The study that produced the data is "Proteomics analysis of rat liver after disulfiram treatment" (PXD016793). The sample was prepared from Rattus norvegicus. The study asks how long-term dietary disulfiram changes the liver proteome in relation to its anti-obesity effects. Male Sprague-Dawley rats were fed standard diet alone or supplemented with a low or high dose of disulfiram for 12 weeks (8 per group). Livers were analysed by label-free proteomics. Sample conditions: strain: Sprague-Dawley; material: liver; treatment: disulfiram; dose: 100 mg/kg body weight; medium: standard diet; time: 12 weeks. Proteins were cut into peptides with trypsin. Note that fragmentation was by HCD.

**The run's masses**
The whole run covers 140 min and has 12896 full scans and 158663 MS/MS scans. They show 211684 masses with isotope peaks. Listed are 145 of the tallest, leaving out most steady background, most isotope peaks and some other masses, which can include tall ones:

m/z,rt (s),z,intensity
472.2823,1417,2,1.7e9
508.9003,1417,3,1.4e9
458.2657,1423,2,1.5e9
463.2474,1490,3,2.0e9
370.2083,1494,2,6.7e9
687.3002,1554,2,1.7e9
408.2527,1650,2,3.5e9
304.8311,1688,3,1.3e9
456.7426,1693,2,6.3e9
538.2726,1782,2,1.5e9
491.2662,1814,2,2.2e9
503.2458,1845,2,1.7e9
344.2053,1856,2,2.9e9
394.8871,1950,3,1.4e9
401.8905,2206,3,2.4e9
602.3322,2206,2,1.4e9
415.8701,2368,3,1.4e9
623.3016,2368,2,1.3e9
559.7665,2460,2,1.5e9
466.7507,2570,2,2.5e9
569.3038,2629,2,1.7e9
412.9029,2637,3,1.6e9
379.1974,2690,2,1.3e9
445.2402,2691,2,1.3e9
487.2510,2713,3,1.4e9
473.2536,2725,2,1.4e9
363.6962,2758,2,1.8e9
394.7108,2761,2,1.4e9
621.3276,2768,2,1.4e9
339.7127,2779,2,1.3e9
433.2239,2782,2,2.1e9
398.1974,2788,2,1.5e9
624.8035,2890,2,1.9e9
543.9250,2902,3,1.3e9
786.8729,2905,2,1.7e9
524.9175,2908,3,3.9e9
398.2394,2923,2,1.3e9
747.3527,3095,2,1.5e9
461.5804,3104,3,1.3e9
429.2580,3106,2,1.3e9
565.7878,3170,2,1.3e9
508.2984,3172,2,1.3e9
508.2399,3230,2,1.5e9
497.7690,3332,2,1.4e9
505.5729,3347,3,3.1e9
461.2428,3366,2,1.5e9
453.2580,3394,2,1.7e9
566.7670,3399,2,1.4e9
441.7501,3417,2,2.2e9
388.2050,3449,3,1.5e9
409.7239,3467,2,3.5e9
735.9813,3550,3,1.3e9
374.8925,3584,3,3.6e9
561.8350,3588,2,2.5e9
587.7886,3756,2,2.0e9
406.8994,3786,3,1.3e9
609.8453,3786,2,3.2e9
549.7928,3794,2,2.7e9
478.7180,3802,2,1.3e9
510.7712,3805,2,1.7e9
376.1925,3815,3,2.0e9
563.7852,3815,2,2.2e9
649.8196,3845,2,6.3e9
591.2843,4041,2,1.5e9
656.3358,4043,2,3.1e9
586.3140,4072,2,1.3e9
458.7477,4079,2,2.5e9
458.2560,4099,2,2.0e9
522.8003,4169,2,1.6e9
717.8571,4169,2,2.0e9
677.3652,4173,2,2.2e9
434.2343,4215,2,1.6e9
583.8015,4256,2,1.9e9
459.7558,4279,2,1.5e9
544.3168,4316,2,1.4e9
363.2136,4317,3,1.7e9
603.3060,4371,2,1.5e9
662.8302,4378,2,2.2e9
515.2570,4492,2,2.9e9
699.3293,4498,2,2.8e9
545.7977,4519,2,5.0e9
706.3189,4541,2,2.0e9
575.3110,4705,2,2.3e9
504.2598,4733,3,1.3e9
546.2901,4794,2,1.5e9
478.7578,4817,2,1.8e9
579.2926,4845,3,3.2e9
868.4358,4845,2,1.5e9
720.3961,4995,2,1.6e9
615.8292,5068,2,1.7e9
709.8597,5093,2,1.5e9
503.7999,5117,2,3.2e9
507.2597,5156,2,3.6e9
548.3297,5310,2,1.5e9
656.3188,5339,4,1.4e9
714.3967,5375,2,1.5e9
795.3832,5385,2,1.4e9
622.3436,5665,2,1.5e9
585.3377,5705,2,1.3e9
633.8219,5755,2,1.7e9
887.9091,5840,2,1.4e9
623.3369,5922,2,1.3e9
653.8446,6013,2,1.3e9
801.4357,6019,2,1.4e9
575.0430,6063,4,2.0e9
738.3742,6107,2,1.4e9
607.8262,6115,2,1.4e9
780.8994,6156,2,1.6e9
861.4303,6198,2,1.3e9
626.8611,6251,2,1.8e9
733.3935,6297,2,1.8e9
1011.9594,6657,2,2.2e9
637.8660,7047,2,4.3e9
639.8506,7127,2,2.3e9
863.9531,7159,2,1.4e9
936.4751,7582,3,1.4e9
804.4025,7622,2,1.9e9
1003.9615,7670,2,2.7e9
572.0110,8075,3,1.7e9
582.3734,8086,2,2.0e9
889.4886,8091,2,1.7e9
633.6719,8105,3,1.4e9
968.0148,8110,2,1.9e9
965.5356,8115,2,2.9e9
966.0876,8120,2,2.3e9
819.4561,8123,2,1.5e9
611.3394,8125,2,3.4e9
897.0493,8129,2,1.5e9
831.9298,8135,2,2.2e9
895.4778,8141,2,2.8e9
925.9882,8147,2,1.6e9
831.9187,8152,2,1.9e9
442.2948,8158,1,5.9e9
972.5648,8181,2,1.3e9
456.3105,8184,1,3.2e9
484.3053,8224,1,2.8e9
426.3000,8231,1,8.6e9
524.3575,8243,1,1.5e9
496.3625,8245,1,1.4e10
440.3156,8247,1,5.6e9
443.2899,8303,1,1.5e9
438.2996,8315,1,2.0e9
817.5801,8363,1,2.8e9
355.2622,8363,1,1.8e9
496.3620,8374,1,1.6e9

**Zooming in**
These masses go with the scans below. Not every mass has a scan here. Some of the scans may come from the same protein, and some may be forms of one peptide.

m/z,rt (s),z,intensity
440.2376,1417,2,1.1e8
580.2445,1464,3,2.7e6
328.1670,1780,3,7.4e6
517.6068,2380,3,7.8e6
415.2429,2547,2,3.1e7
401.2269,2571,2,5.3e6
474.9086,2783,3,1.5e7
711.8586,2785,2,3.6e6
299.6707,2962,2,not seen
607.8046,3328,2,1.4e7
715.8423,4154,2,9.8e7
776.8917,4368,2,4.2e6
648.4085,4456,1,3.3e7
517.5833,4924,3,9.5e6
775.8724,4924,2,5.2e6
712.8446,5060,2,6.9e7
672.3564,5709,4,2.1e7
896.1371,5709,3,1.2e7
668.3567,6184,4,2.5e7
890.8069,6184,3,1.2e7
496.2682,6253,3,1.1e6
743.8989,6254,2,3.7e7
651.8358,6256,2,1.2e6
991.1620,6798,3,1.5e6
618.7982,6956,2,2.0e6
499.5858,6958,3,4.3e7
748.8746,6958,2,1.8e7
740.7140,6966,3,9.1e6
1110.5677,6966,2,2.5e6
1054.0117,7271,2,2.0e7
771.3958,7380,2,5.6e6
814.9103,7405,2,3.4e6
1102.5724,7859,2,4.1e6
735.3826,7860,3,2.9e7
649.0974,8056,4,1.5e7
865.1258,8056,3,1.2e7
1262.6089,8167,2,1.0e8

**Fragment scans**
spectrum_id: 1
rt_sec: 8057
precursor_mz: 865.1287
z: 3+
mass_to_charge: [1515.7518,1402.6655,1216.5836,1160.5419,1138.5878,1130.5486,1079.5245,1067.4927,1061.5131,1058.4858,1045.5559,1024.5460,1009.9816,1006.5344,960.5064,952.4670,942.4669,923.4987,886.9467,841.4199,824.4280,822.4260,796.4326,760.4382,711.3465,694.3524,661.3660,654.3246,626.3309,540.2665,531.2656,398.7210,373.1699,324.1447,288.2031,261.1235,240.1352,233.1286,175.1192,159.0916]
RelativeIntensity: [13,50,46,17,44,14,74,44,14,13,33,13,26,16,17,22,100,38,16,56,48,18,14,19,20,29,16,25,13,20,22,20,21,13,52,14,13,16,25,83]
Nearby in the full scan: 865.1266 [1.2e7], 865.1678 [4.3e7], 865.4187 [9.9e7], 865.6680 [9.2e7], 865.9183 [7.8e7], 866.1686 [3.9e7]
Matched peaks: 175.1192 is y_1, 1130.5486 is y_9, 960.5064 is y_17++, 1045.5559 is y_19++, 373.1699 is b_4-H2O
ID: STTTIGLVQALGAHLHQNVFAC[Carbamidomethyl]VR (tentative, 60%)
From: C-1-tetrahydrofolate synthase, cytoplasmic (Mthfd1, P27653), if the peptide is right

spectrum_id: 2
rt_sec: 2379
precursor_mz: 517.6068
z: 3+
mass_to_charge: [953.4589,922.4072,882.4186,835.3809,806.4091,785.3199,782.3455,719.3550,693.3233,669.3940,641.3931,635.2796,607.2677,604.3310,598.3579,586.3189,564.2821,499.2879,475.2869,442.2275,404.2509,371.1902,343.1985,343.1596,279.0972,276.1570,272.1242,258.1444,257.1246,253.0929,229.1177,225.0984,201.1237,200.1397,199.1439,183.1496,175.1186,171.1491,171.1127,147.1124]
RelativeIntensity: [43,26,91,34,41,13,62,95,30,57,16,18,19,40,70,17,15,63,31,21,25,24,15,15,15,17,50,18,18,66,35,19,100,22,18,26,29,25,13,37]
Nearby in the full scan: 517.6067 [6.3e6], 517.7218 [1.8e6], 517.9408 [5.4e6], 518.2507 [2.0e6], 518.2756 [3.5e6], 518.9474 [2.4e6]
Matched peaks: 147.1124 is y_1, 276.1570 is y_2, 404.2509 is y_3, 475.2869 is y_4, 604.3310 is y_5, 719.3550 is y_6, 882.4186 is y_7, 953.4589 is y_8, 499.2879 is b_5, 598.3579 is b_6, 669.3940 is b_7, 258.1444 is y_2-H2O, 586.3189 is y_5-H2O, 171.1127 is internal VA, 171.1491 is internal VV-CO, 199.1439 is internal VV, 200.1397 is internal AK, 272.1242 is internal VGD, 279.0972 is internal YD, 343.1596 is internal GDVA, 371.1902 is internal VVGD
ID: KVVGDVAYDEAKEK (confident, 99%)
From: C-1-tetrahydrofolate synthase, cytoplasmic (Mthfd1, P27653)

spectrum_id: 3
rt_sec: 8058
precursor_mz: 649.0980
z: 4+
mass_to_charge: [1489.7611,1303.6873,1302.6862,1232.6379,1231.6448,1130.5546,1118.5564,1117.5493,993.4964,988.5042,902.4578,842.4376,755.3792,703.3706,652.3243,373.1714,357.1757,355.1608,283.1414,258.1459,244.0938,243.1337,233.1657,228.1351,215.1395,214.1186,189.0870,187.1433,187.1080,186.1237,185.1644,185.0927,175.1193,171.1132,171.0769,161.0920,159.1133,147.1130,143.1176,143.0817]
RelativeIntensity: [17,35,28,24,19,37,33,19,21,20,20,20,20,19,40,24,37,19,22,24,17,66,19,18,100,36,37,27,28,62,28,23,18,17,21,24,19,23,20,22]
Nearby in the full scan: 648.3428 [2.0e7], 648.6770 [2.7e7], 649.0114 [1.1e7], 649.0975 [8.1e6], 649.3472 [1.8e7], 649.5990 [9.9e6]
Matched peaks: 175.1193 is y_1, 652.3243 is y_5, 993.4964 is y_8, 1130.5546 is y_9, 189.0870 is b_2, 902.4578 is y_16-NH3++, 171.0769 is b_2-H2O, 373.1714 is b_4-H2O, 161.0920 is a_2
ID: STTTIGLVQALGAHLHQNVFAC[Carbamidomethyl]VR (tentative, 60%)
From: C-1-tetrahydrofolate synthase, cytoplasmic (Mthfd1, P27653), if the peptide is right

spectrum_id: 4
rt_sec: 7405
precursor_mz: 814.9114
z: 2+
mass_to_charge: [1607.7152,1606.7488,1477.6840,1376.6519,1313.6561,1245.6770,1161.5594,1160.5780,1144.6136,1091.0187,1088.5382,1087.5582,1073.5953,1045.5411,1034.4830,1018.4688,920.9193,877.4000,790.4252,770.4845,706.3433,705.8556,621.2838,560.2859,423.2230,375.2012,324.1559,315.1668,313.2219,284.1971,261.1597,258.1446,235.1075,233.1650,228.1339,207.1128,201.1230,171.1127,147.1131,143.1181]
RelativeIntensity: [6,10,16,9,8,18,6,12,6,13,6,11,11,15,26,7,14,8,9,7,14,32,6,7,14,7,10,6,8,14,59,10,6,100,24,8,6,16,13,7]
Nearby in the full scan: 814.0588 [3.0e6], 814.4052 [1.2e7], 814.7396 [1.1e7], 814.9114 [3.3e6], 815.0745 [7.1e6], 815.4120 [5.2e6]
Matched peaks: -
ID: unassigned

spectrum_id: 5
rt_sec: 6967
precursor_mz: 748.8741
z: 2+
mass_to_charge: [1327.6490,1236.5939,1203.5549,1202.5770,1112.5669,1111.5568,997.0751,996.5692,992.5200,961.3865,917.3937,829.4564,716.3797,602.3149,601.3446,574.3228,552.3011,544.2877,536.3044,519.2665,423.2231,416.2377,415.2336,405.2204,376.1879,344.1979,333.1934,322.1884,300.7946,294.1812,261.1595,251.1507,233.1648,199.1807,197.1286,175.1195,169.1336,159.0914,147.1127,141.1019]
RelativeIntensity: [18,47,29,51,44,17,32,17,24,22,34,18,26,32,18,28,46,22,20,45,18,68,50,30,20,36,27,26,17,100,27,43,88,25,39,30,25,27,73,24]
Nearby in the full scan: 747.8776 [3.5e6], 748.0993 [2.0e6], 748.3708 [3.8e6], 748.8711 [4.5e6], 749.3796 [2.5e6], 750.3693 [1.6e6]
Matched peaks: 147.1127 is y_1, 601.3446 is y_5, 716.3797 is y_6, 829.4564 is y_7, 415.2336 is y_7++, 992.5200 is y_8, 1236.5939 is y_10, 261.1595 is b_2, 376.1879 is b_3, 233.1648 is a_2
ID: FLDEYLDFHVAK (confident, 99%)
From: Microsomal glutathione S-transferase 2 (Mgst2, A6JV75)

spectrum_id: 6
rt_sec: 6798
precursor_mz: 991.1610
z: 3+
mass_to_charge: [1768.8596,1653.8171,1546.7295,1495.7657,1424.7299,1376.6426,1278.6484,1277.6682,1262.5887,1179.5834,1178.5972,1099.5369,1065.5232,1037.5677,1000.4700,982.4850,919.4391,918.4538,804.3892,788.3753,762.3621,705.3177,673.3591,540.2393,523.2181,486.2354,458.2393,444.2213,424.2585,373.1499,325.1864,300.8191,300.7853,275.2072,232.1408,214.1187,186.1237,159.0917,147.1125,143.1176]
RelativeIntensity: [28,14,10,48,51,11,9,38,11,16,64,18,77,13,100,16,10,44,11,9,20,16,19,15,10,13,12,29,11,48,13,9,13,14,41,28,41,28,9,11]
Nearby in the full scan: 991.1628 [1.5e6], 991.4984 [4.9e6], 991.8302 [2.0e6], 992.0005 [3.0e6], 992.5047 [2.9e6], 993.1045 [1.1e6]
Matched peaks: 232.1408 is y_2, 444.2213 is y_4, 673.3591 is y_6, 788.3753 is y_7, 1000.4700 is y_9, 1099.5369 is y_10, 1262.5887 is y_11, 1376.6426 is y_12, 1546.7295 is y_14, 1179.5834 is y_22++, 373.1499 is b_3, 486.2354 is b_4, 1037.5677 is b_10, 458.2393 is a_4, 325.1864 is internal PGAV, 424.2585 is internal PGAVV, 159.0917 is Imm-W
ID: GEWIKPGAVVIDC[Carbamidomethyl]GINYVPDDTKPN[Deamidated]GR (confident, 99%)
From: C-1-tetrahydrofolate synthase, cytoplasmic (Mthfd1, P27653)

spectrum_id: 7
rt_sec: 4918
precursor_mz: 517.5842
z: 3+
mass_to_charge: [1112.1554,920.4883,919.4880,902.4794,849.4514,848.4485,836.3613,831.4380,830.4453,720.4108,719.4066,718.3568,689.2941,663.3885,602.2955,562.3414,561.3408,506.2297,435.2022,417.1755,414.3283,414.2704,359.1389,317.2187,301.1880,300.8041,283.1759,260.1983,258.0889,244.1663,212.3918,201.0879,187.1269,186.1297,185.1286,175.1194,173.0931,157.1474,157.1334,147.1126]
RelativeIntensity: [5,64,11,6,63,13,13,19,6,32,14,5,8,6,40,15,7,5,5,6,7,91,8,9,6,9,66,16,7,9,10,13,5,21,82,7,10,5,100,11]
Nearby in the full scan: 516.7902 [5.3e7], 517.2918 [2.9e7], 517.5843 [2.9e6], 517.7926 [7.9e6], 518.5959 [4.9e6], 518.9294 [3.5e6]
Matched peaks: 147.1126 is y_1, 244.1663 is y_2, 602.2955 is y_5, 689.2941 is b_6, 836.3613 is b_7
ID: GDLKDC[Carbamidomethyl]FIPC[Carbamidomethyl]TPK (fairly confident, 90%)
From: C-1-tetrahydrofolate synthase, cytoplasmic (Mthfd1, P27653)

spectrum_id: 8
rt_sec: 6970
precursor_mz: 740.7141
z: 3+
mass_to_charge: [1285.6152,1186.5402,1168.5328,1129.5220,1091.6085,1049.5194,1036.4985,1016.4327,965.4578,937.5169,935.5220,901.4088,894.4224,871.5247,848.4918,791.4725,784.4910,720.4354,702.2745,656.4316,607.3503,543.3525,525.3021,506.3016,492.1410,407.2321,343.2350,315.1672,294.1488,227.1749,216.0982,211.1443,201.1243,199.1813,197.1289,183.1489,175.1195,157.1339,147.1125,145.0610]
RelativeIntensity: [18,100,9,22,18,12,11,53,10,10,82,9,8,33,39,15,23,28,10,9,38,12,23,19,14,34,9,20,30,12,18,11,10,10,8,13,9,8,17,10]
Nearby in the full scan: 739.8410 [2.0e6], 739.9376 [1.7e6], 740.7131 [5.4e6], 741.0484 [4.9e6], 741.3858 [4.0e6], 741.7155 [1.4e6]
Matched peaks: 147.1125 is y_1, 294.1488 is y_2, 407.2321 is y_3, 506.3016 is y_4, 607.3503 is y_5, 720.4354 is y_6, 791.4725 is y_7, 848.4918 is y_8, 935.5220 is y_9, 1091.6085 is y_11, 315.1672 is b_3, 525.3021 is b_5, 901.4088 is b_8, 1016.4327 is b_9, 1129.5220 is b_10, 1186.5402 is b_11, 1285.6152 is b_12, 343.2350 is y_3-CH4SO, 543.3525 is y_5-CH4SO, 656.4316 is y_6-CH4SO, 784.4910 is y_8-CH4SO, 871.5247 is y_9-CH4SO, 1168.5328 is b_11-H2O, 145.0610 is internal SG, 183.1489 is internal PI-CO, 201.1243 is internal IS, 211.1443 is internal PI, 216.0982 is internal SGA, 492.1410 is internal SC[Carbamidomethyl]ED, 702.2745 is internal PISC[Carbamidomethyl]ED
ID: KGEPISC[Carbamidomethyl]EDLGVSGALTVLM[Oxidation]K (confident, 99%)
From: C-1-tetrahydrofolate synthase, cytoplasmic (Mthfd1, P27653)

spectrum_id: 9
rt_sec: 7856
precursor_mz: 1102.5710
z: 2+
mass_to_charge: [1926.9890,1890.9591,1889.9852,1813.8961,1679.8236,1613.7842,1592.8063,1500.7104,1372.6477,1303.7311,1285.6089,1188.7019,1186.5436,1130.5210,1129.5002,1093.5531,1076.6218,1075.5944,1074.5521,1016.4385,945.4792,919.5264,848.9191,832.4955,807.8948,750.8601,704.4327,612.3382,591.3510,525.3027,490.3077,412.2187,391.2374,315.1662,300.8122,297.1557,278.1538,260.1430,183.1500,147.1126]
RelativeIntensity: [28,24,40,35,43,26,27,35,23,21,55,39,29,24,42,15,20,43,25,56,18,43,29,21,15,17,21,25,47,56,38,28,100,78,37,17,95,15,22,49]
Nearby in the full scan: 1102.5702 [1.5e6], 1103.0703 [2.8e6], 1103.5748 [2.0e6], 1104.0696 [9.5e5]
Compared with scan 8, this peptide measures about 15.99 Da lighter. The peaks in common include scan 8's b_3, b_5, b_9, b_11, b_12 and y_1. Moved by the same mass: that scan's y_2 to 278.1538, y_3 to 391.2374, y_4 to 490.3077, y_5 to 591.3510, y_6 to 704.4327.
Matched peaks: 147.1126 is y_1, 278.1538 is y_2, 391.2374 is y_3, 490.3077 is y_4, 591.3510 is y_5, 704.4327 is y_6, 832.4955 is y_8, 919.5264 is y_9, 1188.7019 is y_12, 1303.7311 is y_13, 1592.8063 is y_15, 1679.8236 is y_16, 1889.9852 is y_18, 945.4792 is y_18++, 315.1662 is b_3, 412.2187 is b_4, 525.3027 is b_5, 612.3382 is b_6, 1016.4385 is b_9, 1186.5436 is b_11, 1285.6089 is b_12, 1372.6477 is b_13, 1500.7104 is b_15, 750.8601 is b_15++, 1613.7842 is b_16, 1813.8961 is b_18, 1926.9890 is b_19, 260.1430 is y_2-H2O, 297.1557 is b_3-H2O, 848.9191 is b_17-H2O++, 1093.5531 is prec-H2O++
ID: KGEPISC[Carbamidomethyl]EDLGVSGALTVLMK (confident, 99%)
From: C-1-tetrahydrofolate synthase, cytoplasmic (Mthfd1, P27653)

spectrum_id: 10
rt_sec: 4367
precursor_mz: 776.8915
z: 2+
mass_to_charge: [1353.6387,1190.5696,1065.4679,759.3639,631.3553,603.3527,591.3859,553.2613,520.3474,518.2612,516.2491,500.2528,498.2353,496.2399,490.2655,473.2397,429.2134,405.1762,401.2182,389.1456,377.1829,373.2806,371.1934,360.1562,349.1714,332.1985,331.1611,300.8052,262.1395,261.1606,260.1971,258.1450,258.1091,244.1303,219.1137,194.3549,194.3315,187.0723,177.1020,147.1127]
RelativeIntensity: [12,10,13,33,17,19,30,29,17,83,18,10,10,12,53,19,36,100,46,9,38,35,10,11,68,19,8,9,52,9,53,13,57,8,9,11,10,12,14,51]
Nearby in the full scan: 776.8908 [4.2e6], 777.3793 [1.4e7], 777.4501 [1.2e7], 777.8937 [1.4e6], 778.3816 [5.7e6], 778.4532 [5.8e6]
Matched peaks: 147.1127 is y_1, 1190.5696 is y_10, 1353.6387 is y_11, 1065.4679 is b_9, 258.1450 is y_2-H2O
ID: KAYTEEDLDLVEK (leaning, 80%)
From: C-1-tetrahydrofolate synthase, cytoplasmic (Mthfd1, P27653), if the peptide is right

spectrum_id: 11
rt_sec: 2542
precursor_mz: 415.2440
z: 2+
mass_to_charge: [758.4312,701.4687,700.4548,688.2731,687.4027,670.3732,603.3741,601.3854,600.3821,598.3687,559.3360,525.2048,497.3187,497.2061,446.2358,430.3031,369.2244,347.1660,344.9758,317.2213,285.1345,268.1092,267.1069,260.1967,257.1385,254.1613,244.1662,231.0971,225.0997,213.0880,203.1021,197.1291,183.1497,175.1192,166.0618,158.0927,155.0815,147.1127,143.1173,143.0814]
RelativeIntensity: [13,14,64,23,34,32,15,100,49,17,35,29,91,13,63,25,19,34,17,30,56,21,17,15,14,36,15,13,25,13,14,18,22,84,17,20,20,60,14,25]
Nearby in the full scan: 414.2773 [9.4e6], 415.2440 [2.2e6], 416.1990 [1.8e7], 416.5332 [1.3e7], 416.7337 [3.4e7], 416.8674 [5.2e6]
Matched peaks: 147.1127 is y_1, 260.1967 is y_2, 317.2213 is y_3, 430.3031 is y_4, 687.4027 is y_6, 143.0814 is b_2, 670.3732 is y_6-NH3
ID: AAQEIGIK (tentative, 50%) or AAQELGIK (tentative, 50%)
From: C-1-tetrahydrofolate synthase, cytoplasmic (Mthfd1, P27653) (or a close relative)

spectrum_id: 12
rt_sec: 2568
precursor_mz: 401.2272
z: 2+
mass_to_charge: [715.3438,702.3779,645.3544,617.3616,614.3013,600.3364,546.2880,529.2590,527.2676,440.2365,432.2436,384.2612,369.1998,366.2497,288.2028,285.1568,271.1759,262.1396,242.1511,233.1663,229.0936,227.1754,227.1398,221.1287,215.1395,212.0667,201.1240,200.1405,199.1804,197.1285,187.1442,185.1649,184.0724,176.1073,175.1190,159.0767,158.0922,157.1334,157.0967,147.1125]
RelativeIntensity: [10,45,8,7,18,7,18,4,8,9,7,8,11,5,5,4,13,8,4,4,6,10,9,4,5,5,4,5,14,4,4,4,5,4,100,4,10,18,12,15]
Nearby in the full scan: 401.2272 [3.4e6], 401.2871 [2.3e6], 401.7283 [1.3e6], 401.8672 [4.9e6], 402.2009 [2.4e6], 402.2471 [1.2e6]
Matched peaks: 147.1125 is y_1, 262.1396 is y_2, 432.2436 is y_4, 546.2880 is y_5, 645.3544 is y_6, 702.3779 is y_7, 157.0967 is b_2, 529.2590 is y_5-NH3, 285.1568 is internal NGL
ID: VGVNGLDK (confident, 99%)
From: Osteoclast-stimulating factor 1 (Ostf1, Q6P686)
Further peaks fit a co-eluting peptide: NNLFTSSAGHR (3+), giving 175.1190 is y_1, 229.0936 is b_2, 369.1998 is y_3, 440.2365 is y_4, 527.2676 is y_5, 614.3013 is y_6, 715.3438 is y_7

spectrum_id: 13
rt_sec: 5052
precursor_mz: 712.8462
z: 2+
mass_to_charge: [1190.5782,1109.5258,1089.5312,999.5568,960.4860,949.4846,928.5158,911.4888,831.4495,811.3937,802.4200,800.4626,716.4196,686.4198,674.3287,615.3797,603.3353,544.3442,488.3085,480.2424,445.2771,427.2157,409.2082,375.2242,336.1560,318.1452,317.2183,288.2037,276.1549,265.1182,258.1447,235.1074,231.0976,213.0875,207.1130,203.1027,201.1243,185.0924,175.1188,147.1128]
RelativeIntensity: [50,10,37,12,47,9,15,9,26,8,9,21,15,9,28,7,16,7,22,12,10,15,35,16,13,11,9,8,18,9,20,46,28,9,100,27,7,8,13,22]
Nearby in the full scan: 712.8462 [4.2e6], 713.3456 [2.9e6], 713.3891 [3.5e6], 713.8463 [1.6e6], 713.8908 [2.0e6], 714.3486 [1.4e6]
Matched peaks: 147.1128 is y_1, 276.1549 is y_2, 375.2242 is y_3, 488.3085 is y_4, 603.3353 is y_5, 716.4196 is y_6, 831.4495 is y_7, 960.4860 is y_8, 1089.5312 is y_9, 1190.5782 is y_10, 235.1074 is b_2, 336.1560 is b_3, 258.1447 is y_2-H2O, 318.1452 is b_3-H2O, 207.1130 is a_2, 203.1027 is internal TE-CO, 213.0875 is internal TE-H2O, 231.0976 is internal TE, 265.1182 is internal YT
ID: AYTEEDLDLVEK (confident, 99%)
From: C-1-tetrahydrofolate synthase, cytoplasmic (Mthfd1, P27653)

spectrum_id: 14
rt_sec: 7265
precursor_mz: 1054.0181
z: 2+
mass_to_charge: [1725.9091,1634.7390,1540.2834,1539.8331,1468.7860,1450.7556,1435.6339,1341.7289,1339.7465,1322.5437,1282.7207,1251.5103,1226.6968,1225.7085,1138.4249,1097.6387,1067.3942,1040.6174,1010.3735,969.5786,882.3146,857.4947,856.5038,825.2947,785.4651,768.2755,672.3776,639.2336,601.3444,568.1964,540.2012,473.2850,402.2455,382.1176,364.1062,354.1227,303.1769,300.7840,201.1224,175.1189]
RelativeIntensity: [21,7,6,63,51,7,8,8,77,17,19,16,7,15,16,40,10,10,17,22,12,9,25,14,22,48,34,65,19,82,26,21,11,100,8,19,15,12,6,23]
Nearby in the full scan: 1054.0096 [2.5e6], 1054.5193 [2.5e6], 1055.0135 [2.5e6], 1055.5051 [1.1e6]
Matched peaks: 175.1189 is y_1, 303.1769 is y_2, 402.2455 is y_3, 473.2850 is y_4, 601.3444 is y_5, 672.3776 is y_6, 785.4651 is y_7, 856.5038 is y_8, 969.5786 is y_9, 1040.6174 is y_10, 1097.6387 is y_11, 1225.7085 is y_12, 1282.7207 is y_13, 1339.7465 is y_14, 1468.7860 is y_15, 1539.8331 is y_16, 1725.9091 is y_17, 382.1176 is b_3, 568.1964 is b_4, 639.2336 is b_5, 768.2755 is b_6, 825.2947 is b_7, 882.3146 is b_8, 1010.3735 is b_9, 1067.3942 is b_10, 1138.4249 is b_11, 1251.5103 is b_12, 1322.5437 is b_13, 1435.6339 is b_14, 1634.7390 is b_16, 1450.7556 is y_15-H2O, 364.1062 is b_3-H2O, 354.1227 is a_3, 540.2012 is a_4
ID: C[Pyro-carbamidomethyl]THWAEGGQGALALAQAVQR (tentative, 40%)
From: C-1-tetrahydrofolate synthase, cytoplasmic (Mthfd1, P27653), if the peptide is right

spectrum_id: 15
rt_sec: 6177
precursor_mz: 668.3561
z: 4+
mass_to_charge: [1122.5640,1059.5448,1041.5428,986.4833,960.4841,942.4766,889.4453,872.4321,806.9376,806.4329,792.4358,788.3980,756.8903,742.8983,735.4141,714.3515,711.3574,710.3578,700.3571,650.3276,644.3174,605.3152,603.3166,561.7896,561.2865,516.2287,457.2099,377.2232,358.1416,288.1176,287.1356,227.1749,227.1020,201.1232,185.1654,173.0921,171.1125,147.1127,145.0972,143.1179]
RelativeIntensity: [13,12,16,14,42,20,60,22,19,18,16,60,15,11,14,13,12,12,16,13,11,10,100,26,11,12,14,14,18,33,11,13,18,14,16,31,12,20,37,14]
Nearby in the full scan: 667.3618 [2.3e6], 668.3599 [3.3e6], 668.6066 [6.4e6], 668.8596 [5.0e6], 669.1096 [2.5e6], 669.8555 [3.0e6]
Matched peaks: 147.1127 is y_1, 377.2232 is y_3, 603.3166 is y_5, 788.3980 is y_7, 889.4453 is y_8, 960.4841 is y_9, 1059.5448 is y_10, 173.0921 is b_2, 288.1176 is b_3, 516.2287 is b_5, 644.3174 is b_6, 872.4321 is b_8, 986.4833 is b_9, 700.3571 is b_13++, 756.8903 is b_14++, 806.4329 is b_15++, 714.3515 is y_6-NH3, 942.4766 is y_9-H2O, 1041.5428 is y_10-H2O, 145.0972 is a_2, 143.1179 is internal VA-CO, 171.1125 is internal VA, 227.1020 is internal PE, 227.1749 is internal IL, 287.1356 is internal TGQ, 358.1416 is internal PEM, 457.2099 is internal PEMV, 806.9376 is b_15++ 13C
ID: TADLDKEVNKGDILVVATGQPEMVK (confident, 99%)
From: C-1-tetrahydrofolate synthase, cytoplasmic (Mthfd1, P27653)

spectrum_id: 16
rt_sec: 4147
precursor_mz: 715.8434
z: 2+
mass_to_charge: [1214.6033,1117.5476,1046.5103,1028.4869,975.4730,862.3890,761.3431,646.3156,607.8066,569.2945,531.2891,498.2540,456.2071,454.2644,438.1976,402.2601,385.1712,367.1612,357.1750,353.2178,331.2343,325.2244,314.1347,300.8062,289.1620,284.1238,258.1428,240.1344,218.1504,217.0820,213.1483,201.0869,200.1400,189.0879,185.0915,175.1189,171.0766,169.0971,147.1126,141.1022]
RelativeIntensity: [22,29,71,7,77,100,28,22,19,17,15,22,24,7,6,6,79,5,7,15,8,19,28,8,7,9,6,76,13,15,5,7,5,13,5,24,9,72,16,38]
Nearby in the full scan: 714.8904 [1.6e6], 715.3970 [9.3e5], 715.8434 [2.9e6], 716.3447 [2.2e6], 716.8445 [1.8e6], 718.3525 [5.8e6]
Matched peaks: 175.1189 is y_1, 289.1620 is y_2, 531.2891 is y_4, 646.3156 is y_5, 761.3431 is y_6, 862.3890 is y_7, 975.4730 is y_8, 1046.5103 is y_9, 1117.5476 is y_10, 1214.6033 is y_11, 607.8066 is y_11++, 217.0820 is b_2, 314.1347 is b_3, 385.1712 is b_4, 456.2071 is b_5, 569.2945 is b_6, 367.1612 is b_4-H2O, 438.1976 is b_5-H2O, 189.0879 is a_2, 357.1750 is a_4, 141.1022 is internal PA-CO, 169.0971 is internal PA, 240.1344 is internal PAA, 284.1238 is internal DPA, 353.2178 is internal PAAL, 454.2644 is internal PAALT
ID: TDPAALTDDEINR (confident, 99%)
From: C-1-tetrahydrofolate synthase, cytoplasmic (Mthfd1, P27653)

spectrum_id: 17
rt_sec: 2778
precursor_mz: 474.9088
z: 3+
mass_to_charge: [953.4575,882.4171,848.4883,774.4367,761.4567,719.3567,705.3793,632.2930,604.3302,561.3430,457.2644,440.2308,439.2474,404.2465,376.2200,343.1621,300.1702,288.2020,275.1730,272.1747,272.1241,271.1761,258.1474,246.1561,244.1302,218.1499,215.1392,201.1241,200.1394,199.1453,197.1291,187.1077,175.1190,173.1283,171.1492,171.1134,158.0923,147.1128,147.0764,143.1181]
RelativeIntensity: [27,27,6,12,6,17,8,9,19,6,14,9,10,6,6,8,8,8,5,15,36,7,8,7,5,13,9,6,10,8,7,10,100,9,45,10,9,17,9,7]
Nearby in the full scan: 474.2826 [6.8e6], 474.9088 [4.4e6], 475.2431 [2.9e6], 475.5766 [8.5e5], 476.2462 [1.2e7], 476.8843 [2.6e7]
Relative to scan 2, this peptide measures about 128.09 Da lighter. The peaks in common include that scan's y_1, y_3, y_5, y_6, y_7 and y_8.
Matched peaks: 147.1128 is y_1, 404.2465 is y_3, 604.3302 is y_5, 719.3567 is y_6, 882.4171 is y_7, 953.4575 is y_8, 199.1453 is b_2, 258.1474 is y_2-H2O, 171.1492 is a_2, 272.1241 is internal VGD, 343.1621 is internal GDVA
ID: VVGDVAYDEAKEK (confident, 99%)
From: C-1-tetrahydrofolate synthase, cytoplasmic (Mthfd1, P27653)

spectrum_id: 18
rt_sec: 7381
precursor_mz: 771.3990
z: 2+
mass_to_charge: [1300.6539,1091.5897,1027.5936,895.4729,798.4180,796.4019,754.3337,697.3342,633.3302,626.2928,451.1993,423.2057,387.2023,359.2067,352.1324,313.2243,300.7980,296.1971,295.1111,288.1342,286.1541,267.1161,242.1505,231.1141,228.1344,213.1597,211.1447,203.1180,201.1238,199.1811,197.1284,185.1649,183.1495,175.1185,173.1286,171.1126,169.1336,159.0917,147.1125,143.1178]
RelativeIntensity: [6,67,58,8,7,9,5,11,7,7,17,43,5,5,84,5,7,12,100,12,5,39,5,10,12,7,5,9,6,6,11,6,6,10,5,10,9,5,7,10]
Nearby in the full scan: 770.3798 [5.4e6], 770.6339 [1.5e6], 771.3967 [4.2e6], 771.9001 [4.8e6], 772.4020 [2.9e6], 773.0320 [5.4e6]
Matched peaks: 147.1125 is y_1, 626.2928 is y_5, 697.3342 is y_6, 796.4019 is y_7, 895.4729 is y_8, 1091.5897 is y_10, 295.1111 is b_2, 352.1324 is b_3, 451.1993 is b_4, 1027.5936 is y_10-CH4SO, 231.1141 is b_2-CH4SO, 288.1342 is b_3-CH4SO, 387.2023 is b_4-CH4SO, 267.1161 is a_2, 423.2057 is a_4, 143.1178 is internal VA-CO, 169.1336 is internal VP-CO, 171.1126 is internal VA, 197.1284 is internal VP, 296.1971 is internal VPV
ID: M[Oxidation]FGVPVVVAM[Oxidation]NAFK (confident, 99%)
From: C-1-tetrahydrofolate synthase, cytoplasmic (Mthfd1, P27653)

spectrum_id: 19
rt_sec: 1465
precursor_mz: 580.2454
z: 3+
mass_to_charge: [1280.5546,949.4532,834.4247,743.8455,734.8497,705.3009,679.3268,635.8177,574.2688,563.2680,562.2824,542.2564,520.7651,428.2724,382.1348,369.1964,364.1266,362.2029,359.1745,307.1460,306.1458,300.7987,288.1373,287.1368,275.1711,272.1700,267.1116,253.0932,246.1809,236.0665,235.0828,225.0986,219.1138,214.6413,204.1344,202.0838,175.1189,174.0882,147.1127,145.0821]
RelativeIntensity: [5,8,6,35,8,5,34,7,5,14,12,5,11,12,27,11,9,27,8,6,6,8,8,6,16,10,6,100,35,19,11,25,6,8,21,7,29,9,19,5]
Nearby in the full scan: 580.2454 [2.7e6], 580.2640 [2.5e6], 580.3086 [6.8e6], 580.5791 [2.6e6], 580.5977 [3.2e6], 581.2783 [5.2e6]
Matched peaks: 147.1127 is y_1, 246.1809 is y_2, 834.4247 is y_7, 949.4532 is y_8, 1280.5546 is y_11, 705.3009 is y_12++, 202.0838 is b_2, 574.2688 is y_10-H2O++, 174.0882 is a_2
ID: NSQEDSEDSEEKDVK (confident, 99%)
From: Nuclear ubiquitous casein and cyclin-dependent kinase substrate 1 (Nucks1, Q9EPJ0)

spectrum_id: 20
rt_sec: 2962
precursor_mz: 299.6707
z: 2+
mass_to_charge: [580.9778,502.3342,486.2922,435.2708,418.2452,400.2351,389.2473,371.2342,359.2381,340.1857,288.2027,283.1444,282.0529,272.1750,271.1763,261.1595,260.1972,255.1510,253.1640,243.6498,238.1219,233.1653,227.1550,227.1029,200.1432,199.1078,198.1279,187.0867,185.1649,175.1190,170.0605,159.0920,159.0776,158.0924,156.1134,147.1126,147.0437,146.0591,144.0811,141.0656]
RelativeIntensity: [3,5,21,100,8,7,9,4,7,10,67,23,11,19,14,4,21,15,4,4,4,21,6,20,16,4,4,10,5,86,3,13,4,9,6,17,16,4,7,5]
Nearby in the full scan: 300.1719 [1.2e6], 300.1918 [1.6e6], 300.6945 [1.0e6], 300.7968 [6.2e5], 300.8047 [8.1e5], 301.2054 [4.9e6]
Matched peaks: -
ID: unassigned

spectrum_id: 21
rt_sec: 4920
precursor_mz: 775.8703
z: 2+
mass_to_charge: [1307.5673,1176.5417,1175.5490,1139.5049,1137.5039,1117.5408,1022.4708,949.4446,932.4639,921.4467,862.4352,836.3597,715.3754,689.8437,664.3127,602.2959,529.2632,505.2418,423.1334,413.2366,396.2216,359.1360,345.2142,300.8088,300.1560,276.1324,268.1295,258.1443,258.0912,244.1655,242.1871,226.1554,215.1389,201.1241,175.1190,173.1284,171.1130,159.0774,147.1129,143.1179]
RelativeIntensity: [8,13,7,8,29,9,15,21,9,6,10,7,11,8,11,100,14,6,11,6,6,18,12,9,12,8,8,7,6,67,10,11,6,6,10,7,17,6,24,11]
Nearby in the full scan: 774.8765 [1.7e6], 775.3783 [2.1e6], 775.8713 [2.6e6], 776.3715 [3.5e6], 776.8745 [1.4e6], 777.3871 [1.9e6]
The same neutral mass as scan 7, in a different charge state and at about the same time. The peaks in common include scan 7's b_7, y_1, y_2 and y_5.
Matched peaks: 147.1129 is y_1, 244.1655 is y_2, 345.2142 is y_3, 505.2418 is y_4, 602.2959 is y_5, 715.3754 is y_6, 862.4352 is y_7, 1022.4708 is y_8, 1137.5039 is y_9, 689.8437 is y_11++, 529.2632 is b_5, 836.3597 is b_7, 949.4446 is b_8, 1307.5673 is b_11, 226.1554 is y_2-H2O, 268.1295 is b_3-H2O, 396.2216 is b_4-H2O, 258.1443 is a_3, 921.4467 is a_8, 242.1871 is internal LK, 258.0912 is internal PC[Carbamidomethyl], 359.1360 is internal PC[Carbamidomethyl]T, 423.1334 is internal DC[Carbamidomethyl]F
ID: GDLKDC[Carbamidomethyl]FIPC[Carbamidomethyl]TPK (confident, 99%)
From: C-1-tetrahydrofolate synthase, cytoplasmic (Mthfd1, P27653)

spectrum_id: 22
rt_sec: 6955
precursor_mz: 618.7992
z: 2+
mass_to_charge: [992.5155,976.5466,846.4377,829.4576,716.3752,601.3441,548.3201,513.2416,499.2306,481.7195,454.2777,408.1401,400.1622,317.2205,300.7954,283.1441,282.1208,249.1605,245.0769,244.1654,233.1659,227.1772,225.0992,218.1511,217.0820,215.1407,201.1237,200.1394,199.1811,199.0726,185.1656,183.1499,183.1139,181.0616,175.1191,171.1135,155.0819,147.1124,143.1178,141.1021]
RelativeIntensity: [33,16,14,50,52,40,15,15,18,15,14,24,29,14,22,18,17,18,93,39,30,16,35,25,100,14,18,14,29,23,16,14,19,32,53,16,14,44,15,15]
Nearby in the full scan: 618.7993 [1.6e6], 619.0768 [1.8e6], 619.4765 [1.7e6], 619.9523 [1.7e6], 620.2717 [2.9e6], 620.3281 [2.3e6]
Compared with scan 5, this peptide measures about 260.15 Da lighter. The peaks in common include that scan's y_1, y_5, y_6, y_7 and y_8.
Matched peaks: 147.1124 is y_1, 218.1511 is y_2, 317.2205 is y_3, 454.2777 is y_4, 601.3441 is y_5, 716.3752 is y_6, 829.4576 is y_7, 992.5155 is y_8, 245.0769 is b_2, 408.1401 is b_3, 200.1394 is y_2-H2O, 201.1237 is y_2-NH3, 217.0820 is a_2, 143.1178 is internal VA-CO, 171.1135 is internal VA, 400.1622 is internal DFH, 499.2306 is internal DFHV
ID: DEYLDFHVAK (confident, 99%)
From: Microsomal glutathione S-transferase 2 (Mgst2, A6JV75)

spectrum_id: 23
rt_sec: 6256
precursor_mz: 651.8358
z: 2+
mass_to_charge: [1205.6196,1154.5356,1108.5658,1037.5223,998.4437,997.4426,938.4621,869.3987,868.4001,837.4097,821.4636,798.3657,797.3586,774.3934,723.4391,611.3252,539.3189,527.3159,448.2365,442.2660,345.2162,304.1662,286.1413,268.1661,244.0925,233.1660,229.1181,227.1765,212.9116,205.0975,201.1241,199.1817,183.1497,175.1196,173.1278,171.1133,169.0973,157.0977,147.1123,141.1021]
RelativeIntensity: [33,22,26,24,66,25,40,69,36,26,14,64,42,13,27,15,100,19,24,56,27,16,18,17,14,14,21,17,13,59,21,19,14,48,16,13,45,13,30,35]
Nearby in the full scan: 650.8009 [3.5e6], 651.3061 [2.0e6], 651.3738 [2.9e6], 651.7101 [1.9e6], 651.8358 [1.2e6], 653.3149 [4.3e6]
Matched peaks: 175.1196 is y_1, 304.1662 is y_2, 837.4097 is y_7, 938.4621 is y_8, 1037.5223 is y_9, 1108.5658 is y_10, 1205.6196 is y_11
ID: PPAVTGSLEFER (confident, 99%)
From: Microsomal glutathione S-transferase 2 (Mgst2, A6JV75)

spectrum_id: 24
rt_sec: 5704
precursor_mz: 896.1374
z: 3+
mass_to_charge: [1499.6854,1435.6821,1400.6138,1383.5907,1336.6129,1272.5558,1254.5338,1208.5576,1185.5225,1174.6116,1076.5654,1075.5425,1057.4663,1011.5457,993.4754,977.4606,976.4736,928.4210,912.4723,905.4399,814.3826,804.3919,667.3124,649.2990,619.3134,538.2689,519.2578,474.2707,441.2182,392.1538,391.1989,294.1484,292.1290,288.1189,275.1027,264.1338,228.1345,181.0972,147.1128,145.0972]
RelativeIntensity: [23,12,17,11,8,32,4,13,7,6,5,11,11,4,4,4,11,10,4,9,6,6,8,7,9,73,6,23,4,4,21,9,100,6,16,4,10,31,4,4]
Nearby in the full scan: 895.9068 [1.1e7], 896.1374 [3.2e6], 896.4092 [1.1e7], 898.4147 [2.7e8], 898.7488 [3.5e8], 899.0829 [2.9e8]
Against scan 15, the neutral mass is about 16.00 Da heavier. Recurring here: that scan's b_3 and y_1. Moved by the same mass: that scan's y_5 to 619.3134, y_7 to 804.3919, y_8 to 905.4399, y_9 to 976.4736, y_10 to 1075.5425.
Matched peaks: 147.1128 is y_1, 619.3134 is y_5, 804.3919 is y_7, 905.4399 is y_8, 976.4736 is y_9, 1075.5425 is y_10, 1174.6116 is y_11, 288.1189 is b_3, 912.4723 is y_9-CH4SO, 1011.5457 is y_10-CH4SO, 145.0972 is a_2
ID: TADLDKEVNKGDILVVATGQPEM[Oxidation]VK (fairly confident, 90%)
From: C-1-tetrahydrofolate synthase, cytoplasmic (Mthfd1, P27653)
Further peaks fit a co-eluting peptide: YQVQSQENFEPFM[Oxidation]K (2+), giving 292.1290 is b_2, 294.1484 is y_2, 391.1989 is b_3, 441.2182 is y_3, 519.2578 is b_4, 538.2689 is y_4, 667.3124 is y_5, 814.3826 is y_6, 928.4210 is y_7, 1057.4663 is y_8, 1185.5225 is y_9, 1272.5558 is y_10, 1400.6138 is y_11, 1499.6854 is y_12

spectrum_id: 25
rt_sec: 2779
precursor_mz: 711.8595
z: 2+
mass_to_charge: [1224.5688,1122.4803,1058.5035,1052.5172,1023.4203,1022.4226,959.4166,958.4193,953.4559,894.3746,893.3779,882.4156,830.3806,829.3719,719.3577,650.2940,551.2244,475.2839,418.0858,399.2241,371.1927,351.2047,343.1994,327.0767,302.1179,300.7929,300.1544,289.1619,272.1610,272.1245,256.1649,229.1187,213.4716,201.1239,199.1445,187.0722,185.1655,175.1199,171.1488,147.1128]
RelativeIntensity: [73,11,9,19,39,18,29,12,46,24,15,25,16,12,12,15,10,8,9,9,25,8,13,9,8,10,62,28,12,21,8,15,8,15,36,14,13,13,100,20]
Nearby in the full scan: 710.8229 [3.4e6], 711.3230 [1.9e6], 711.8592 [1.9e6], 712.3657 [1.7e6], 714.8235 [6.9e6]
The same neutral mass as scan 17, at another charge and at about the same time. Shared peaks include that scan's b_2, y_1, y_6, y_7 and y_8.
Matched peaks: 147.1128 is y_1, 475.2839 is y_4, 719.3577 is y_6, 882.4156 is y_7, 953.4559 is y_8, 1052.5172 is y_9, 1224.5688 is y_11, 199.1445 is b_2, 256.1649 is b_3, 371.1927 is b_4, 171.1488 is a_2, 343.1994 is a_4, 272.1245 is internal VGD
ID: VVGDVAYDEAKEK (confident, 99%)
From: C-1-tetrahydrofolate synthase, cytoplasmic (Mthfd1, P27653)

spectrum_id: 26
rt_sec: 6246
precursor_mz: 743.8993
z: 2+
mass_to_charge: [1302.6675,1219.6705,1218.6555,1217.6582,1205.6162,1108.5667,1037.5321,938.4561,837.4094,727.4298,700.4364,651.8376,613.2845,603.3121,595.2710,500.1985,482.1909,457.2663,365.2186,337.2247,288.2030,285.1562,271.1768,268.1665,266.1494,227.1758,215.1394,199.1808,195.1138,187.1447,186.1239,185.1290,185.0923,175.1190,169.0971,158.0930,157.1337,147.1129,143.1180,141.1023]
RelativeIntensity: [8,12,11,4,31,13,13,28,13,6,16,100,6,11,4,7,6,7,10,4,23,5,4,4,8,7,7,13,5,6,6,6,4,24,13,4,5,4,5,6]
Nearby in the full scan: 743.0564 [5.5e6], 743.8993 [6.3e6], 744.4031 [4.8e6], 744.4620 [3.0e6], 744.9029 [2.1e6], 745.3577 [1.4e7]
Relative to scan 23, the neutral mass is about 184.13 Da heavier. The peaks in common include scan 23's y_1, y_7, y_8, y_9, y_10 and y_11.
Matched peaks: 175.1190 is y_1, 837.4094 is y_7, 938.4561 is y_8, 1037.5321 is y_9, 1108.5667 is y_10, 1205.6162 is y_11, 603.3121 is y_11++, 1302.6675 is y_12, 651.8376 is y_12++, 185.1290 is b_2, 158.0930 is y_1-NH3, 157.1337 is a_2, 141.1023 is internal AP-CO, 169.0971 is internal AP, 195.1138 is internal PP, 266.1494 is internal APP, 268.1665 is internal PAV, 365.2186 is internal PPAV
ID: IAPPAVTGSLEFER (confident, 99%)
From: Microsomal glutathione S-transferase 2 (Mgst2, A6JV75)

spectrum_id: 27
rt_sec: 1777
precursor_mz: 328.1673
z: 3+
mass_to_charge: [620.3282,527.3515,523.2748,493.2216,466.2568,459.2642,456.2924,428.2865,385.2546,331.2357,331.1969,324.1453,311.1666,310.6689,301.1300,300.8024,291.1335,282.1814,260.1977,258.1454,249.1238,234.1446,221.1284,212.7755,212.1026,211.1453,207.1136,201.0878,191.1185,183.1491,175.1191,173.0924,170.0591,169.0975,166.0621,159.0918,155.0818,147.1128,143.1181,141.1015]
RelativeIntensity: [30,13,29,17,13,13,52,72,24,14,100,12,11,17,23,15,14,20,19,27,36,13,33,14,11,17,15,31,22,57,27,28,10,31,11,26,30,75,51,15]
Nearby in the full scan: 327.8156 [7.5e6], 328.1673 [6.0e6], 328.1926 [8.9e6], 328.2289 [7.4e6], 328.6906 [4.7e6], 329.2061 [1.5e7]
Matched peaks: 175.1191 is y_1, 466.2568 is y_4, 523.2748 is y_5, 620.3282 is y_6, 310.6689 is y_6++
ID: GSFAPGHGPR (leaning, 70%)
From: Transmembrane protein 160 (Tmem160, A0ABK0LXL8), if the peptide is right

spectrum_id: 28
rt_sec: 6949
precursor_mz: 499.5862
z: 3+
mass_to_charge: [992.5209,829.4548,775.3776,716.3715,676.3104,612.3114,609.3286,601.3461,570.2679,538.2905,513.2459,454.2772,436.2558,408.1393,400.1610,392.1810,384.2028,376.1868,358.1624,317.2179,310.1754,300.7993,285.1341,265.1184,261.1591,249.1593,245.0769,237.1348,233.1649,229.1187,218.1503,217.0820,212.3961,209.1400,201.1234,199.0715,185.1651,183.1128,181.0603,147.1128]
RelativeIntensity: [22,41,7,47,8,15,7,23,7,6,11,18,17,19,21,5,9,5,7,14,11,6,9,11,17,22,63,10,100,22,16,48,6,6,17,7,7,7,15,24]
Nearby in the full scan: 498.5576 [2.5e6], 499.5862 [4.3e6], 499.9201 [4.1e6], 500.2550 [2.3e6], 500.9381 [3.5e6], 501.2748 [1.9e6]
Same neutral mass as scan 5, in a different charge state and at about the same time. Recurring here: that scan's b_2, b_3, y_1, y_5, y_6, y_7 and y_8.
Matched peaks: 147.1128 is y_1, 218.1503 is y_2, 317.2179 is y_3, 454.2772 is y_4, 601.3461 is y_5, 716.3715 is y_6, 829.4548 is y_7, 992.5209 is y_8, 261.1591 is b_2, 376.1868 is b_3, 201.1234 is y_2-NH3, 233.1649 is a_2, 209.1400 is internal HV-CO, 217.0820 is internal DE-CO, 229.1187 is internal LD, 237.1348 is internal HV, 245.0769 is internal DE, 285.1341 is internal FH, 358.1624 is internal LDE, 384.2028 is internal FHV, 392.1810 is internal YLD, 400.1610 is internal DFH, 408.1393 is internal DEY, 513.2459 is internal LDFH
ID: FLDEYLDFHVAK (confident, 99%)
From: Microsomal glutathione S-transferase 2 (Mgst2, A6JV75)

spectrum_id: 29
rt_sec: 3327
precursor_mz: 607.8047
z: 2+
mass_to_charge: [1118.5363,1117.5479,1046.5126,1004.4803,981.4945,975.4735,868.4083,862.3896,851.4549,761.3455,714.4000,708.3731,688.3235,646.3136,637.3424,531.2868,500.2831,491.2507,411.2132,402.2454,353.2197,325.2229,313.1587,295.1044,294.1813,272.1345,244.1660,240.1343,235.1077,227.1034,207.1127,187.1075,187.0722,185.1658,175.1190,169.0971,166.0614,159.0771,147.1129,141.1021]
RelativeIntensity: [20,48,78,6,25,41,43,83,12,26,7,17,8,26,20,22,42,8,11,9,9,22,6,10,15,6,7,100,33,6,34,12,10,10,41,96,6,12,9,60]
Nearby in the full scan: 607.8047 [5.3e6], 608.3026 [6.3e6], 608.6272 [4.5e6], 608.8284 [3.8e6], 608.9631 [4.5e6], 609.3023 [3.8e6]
Relative to scan 16, this peptide measures about 216.08 Da lighter. The peaks in common include scan 16's y_1, y_4, y_5, y_6, y_7, y_8, y_9 and y_10. Shifted by that mass: that scan's b_4 to 169.0971 (b_2 here), b_5 to 240.1343 (b_3 here), b_6 to 353.2197 (b_4 here).
Matched peaks: 175.1190 is y_1, 402.2454 is y_3, 531.2868 is y_4, 646.3136 is y_5, 761.3455 is y_6, 862.3896 is y_7, 975.4735 is y_8, 1046.5126 is y_9, 1117.5479 is y_10, 169.0971 is b_2, 240.1343 is b_3, 353.2197 is b_4, 272.1345 is y_2-NH3, 141.1021 is a_2, 325.2229 is a_4
ID: PAALTDDEINR (confident, 99%)
From: C-1-tetrahydrofolate synthase, cytoplasmic (Mthfd1, P27653)

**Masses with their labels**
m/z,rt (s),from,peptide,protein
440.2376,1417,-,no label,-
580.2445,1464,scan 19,NSQEDSEDSEEKDVK,Nucks1
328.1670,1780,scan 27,GSFAPGHGPR (uncertain),"Tmem160, if the peptide is right"
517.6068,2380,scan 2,KVVGDVAYDEAKEK,Mthfd1
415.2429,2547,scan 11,AAQEIGIK (I or L uncertain),Mthfd1 (or a close relative)
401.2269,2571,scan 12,VGVNGLDK,Ostf1
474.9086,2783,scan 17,VVGDVAYDEAKEK,Mthfd1
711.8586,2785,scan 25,VVGDVAYDEAKEK,Mthfd1
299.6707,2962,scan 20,no label,-
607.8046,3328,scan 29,PAALTDDEINR,Mthfd1
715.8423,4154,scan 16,TDPAALTDDEINR,Mthfd1
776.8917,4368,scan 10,KAYTEEDLDLVEK (uncertain),"Mthfd1, if the peptide is right"
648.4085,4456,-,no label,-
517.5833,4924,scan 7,GDLKDC[Carbamidomethyl]FIPC[Carbamidomethyl]TPK,Mthfd1
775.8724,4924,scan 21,GDLKDC[Carbamidomethyl]FIPC[Carbamidomethyl]TPK,Mthfd1
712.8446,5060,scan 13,AYTEEDLDLVEK,Mthfd1
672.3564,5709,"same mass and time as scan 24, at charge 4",TADLDKEVNKGDILVVATGQPEM[Oxidation]VK,Mthfd1
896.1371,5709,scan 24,TADLDKEVNKGDILVVATGQPEM[Oxidation]VK,Mthfd1
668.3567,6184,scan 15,TADLDKEVNKGDILVVATGQPEMVK,Mthfd1
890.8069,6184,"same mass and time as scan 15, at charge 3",TADLDKEVNKGDILVVATGQPEMVK,Mthfd1
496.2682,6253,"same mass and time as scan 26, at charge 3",IAPPAVTGSLEFER,Mgst2
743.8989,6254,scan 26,IAPPAVTGSLEFER,Mgst2
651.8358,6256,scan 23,PPAVTGSLEFER,Mgst2
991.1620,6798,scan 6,GEWIKPGAVVIDC[Carbamidomethyl]GINYVPDDTKPN[Deamidated]GR,Mthfd1
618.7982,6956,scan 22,DEYLDFHVAK,Mgst2
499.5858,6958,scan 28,FLDEYLDFHVAK,Mgst2
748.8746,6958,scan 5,FLDEYLDFHVAK,Mgst2
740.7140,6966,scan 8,KGEPISC[Carbamidomethyl]EDLGVSGALTVLM[Oxidation]K,Mthfd1
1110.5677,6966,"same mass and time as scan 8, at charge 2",KGEPISC[Carbamidomethyl]EDLGVSGALTVLM[Oxidation]K,Mthfd1
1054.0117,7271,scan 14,C[Pyro-carbamidomethyl]THWAEGGQGALALAQAVQR (only a guess),"Mthfd1, if the peptide is right"
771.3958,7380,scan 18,M[Oxidation]FGVPVVVAM[Oxidation]NAFK,Mthfd1
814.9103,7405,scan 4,no label,-
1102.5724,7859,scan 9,KGEPISC[Carbamidomethyl]EDLGVSGALTVLMK,Mthfd1
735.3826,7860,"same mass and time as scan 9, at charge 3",KGEPISC[Carbamidomethyl]EDLGVSGALTVLMK,Mthfd1
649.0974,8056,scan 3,STTTIGLVQALGAHLHQNVFAC[Carbamidomethyl]VR (uncertain),"Mthfd1, if the peptide is right"
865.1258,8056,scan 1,STTTIGLVQALGAHLHQNVFAC[Carbamidomethyl]VR (uncertain),"Mthfd1, if the peptide is right"
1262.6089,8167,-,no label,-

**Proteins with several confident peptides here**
- Scans 2, 6, 7, 8, 9, 11, 13, 15, 16, 17, 18, 21, 24, 25 and 29: 11 peptides of C-1-tetrahydrofolate synthase, cytoplasmic (Mthfd1, P27653). These scans cover residues 59-66, 138-150, 199-264, 505-517, 596-616, 722-733 and 747-760 of its 935 residues. 1 of the peptides could also come from a close relative. Scans 1, 3, 10 and 14 may belong here too.
- Scans 5, 22, 23, 26 and 28: 4 peptides of Microsomal glutathione S-transferase 2 (Mgst2, A6JV75). These scans cover residues 35-48 and 130-141 of its 147 residues.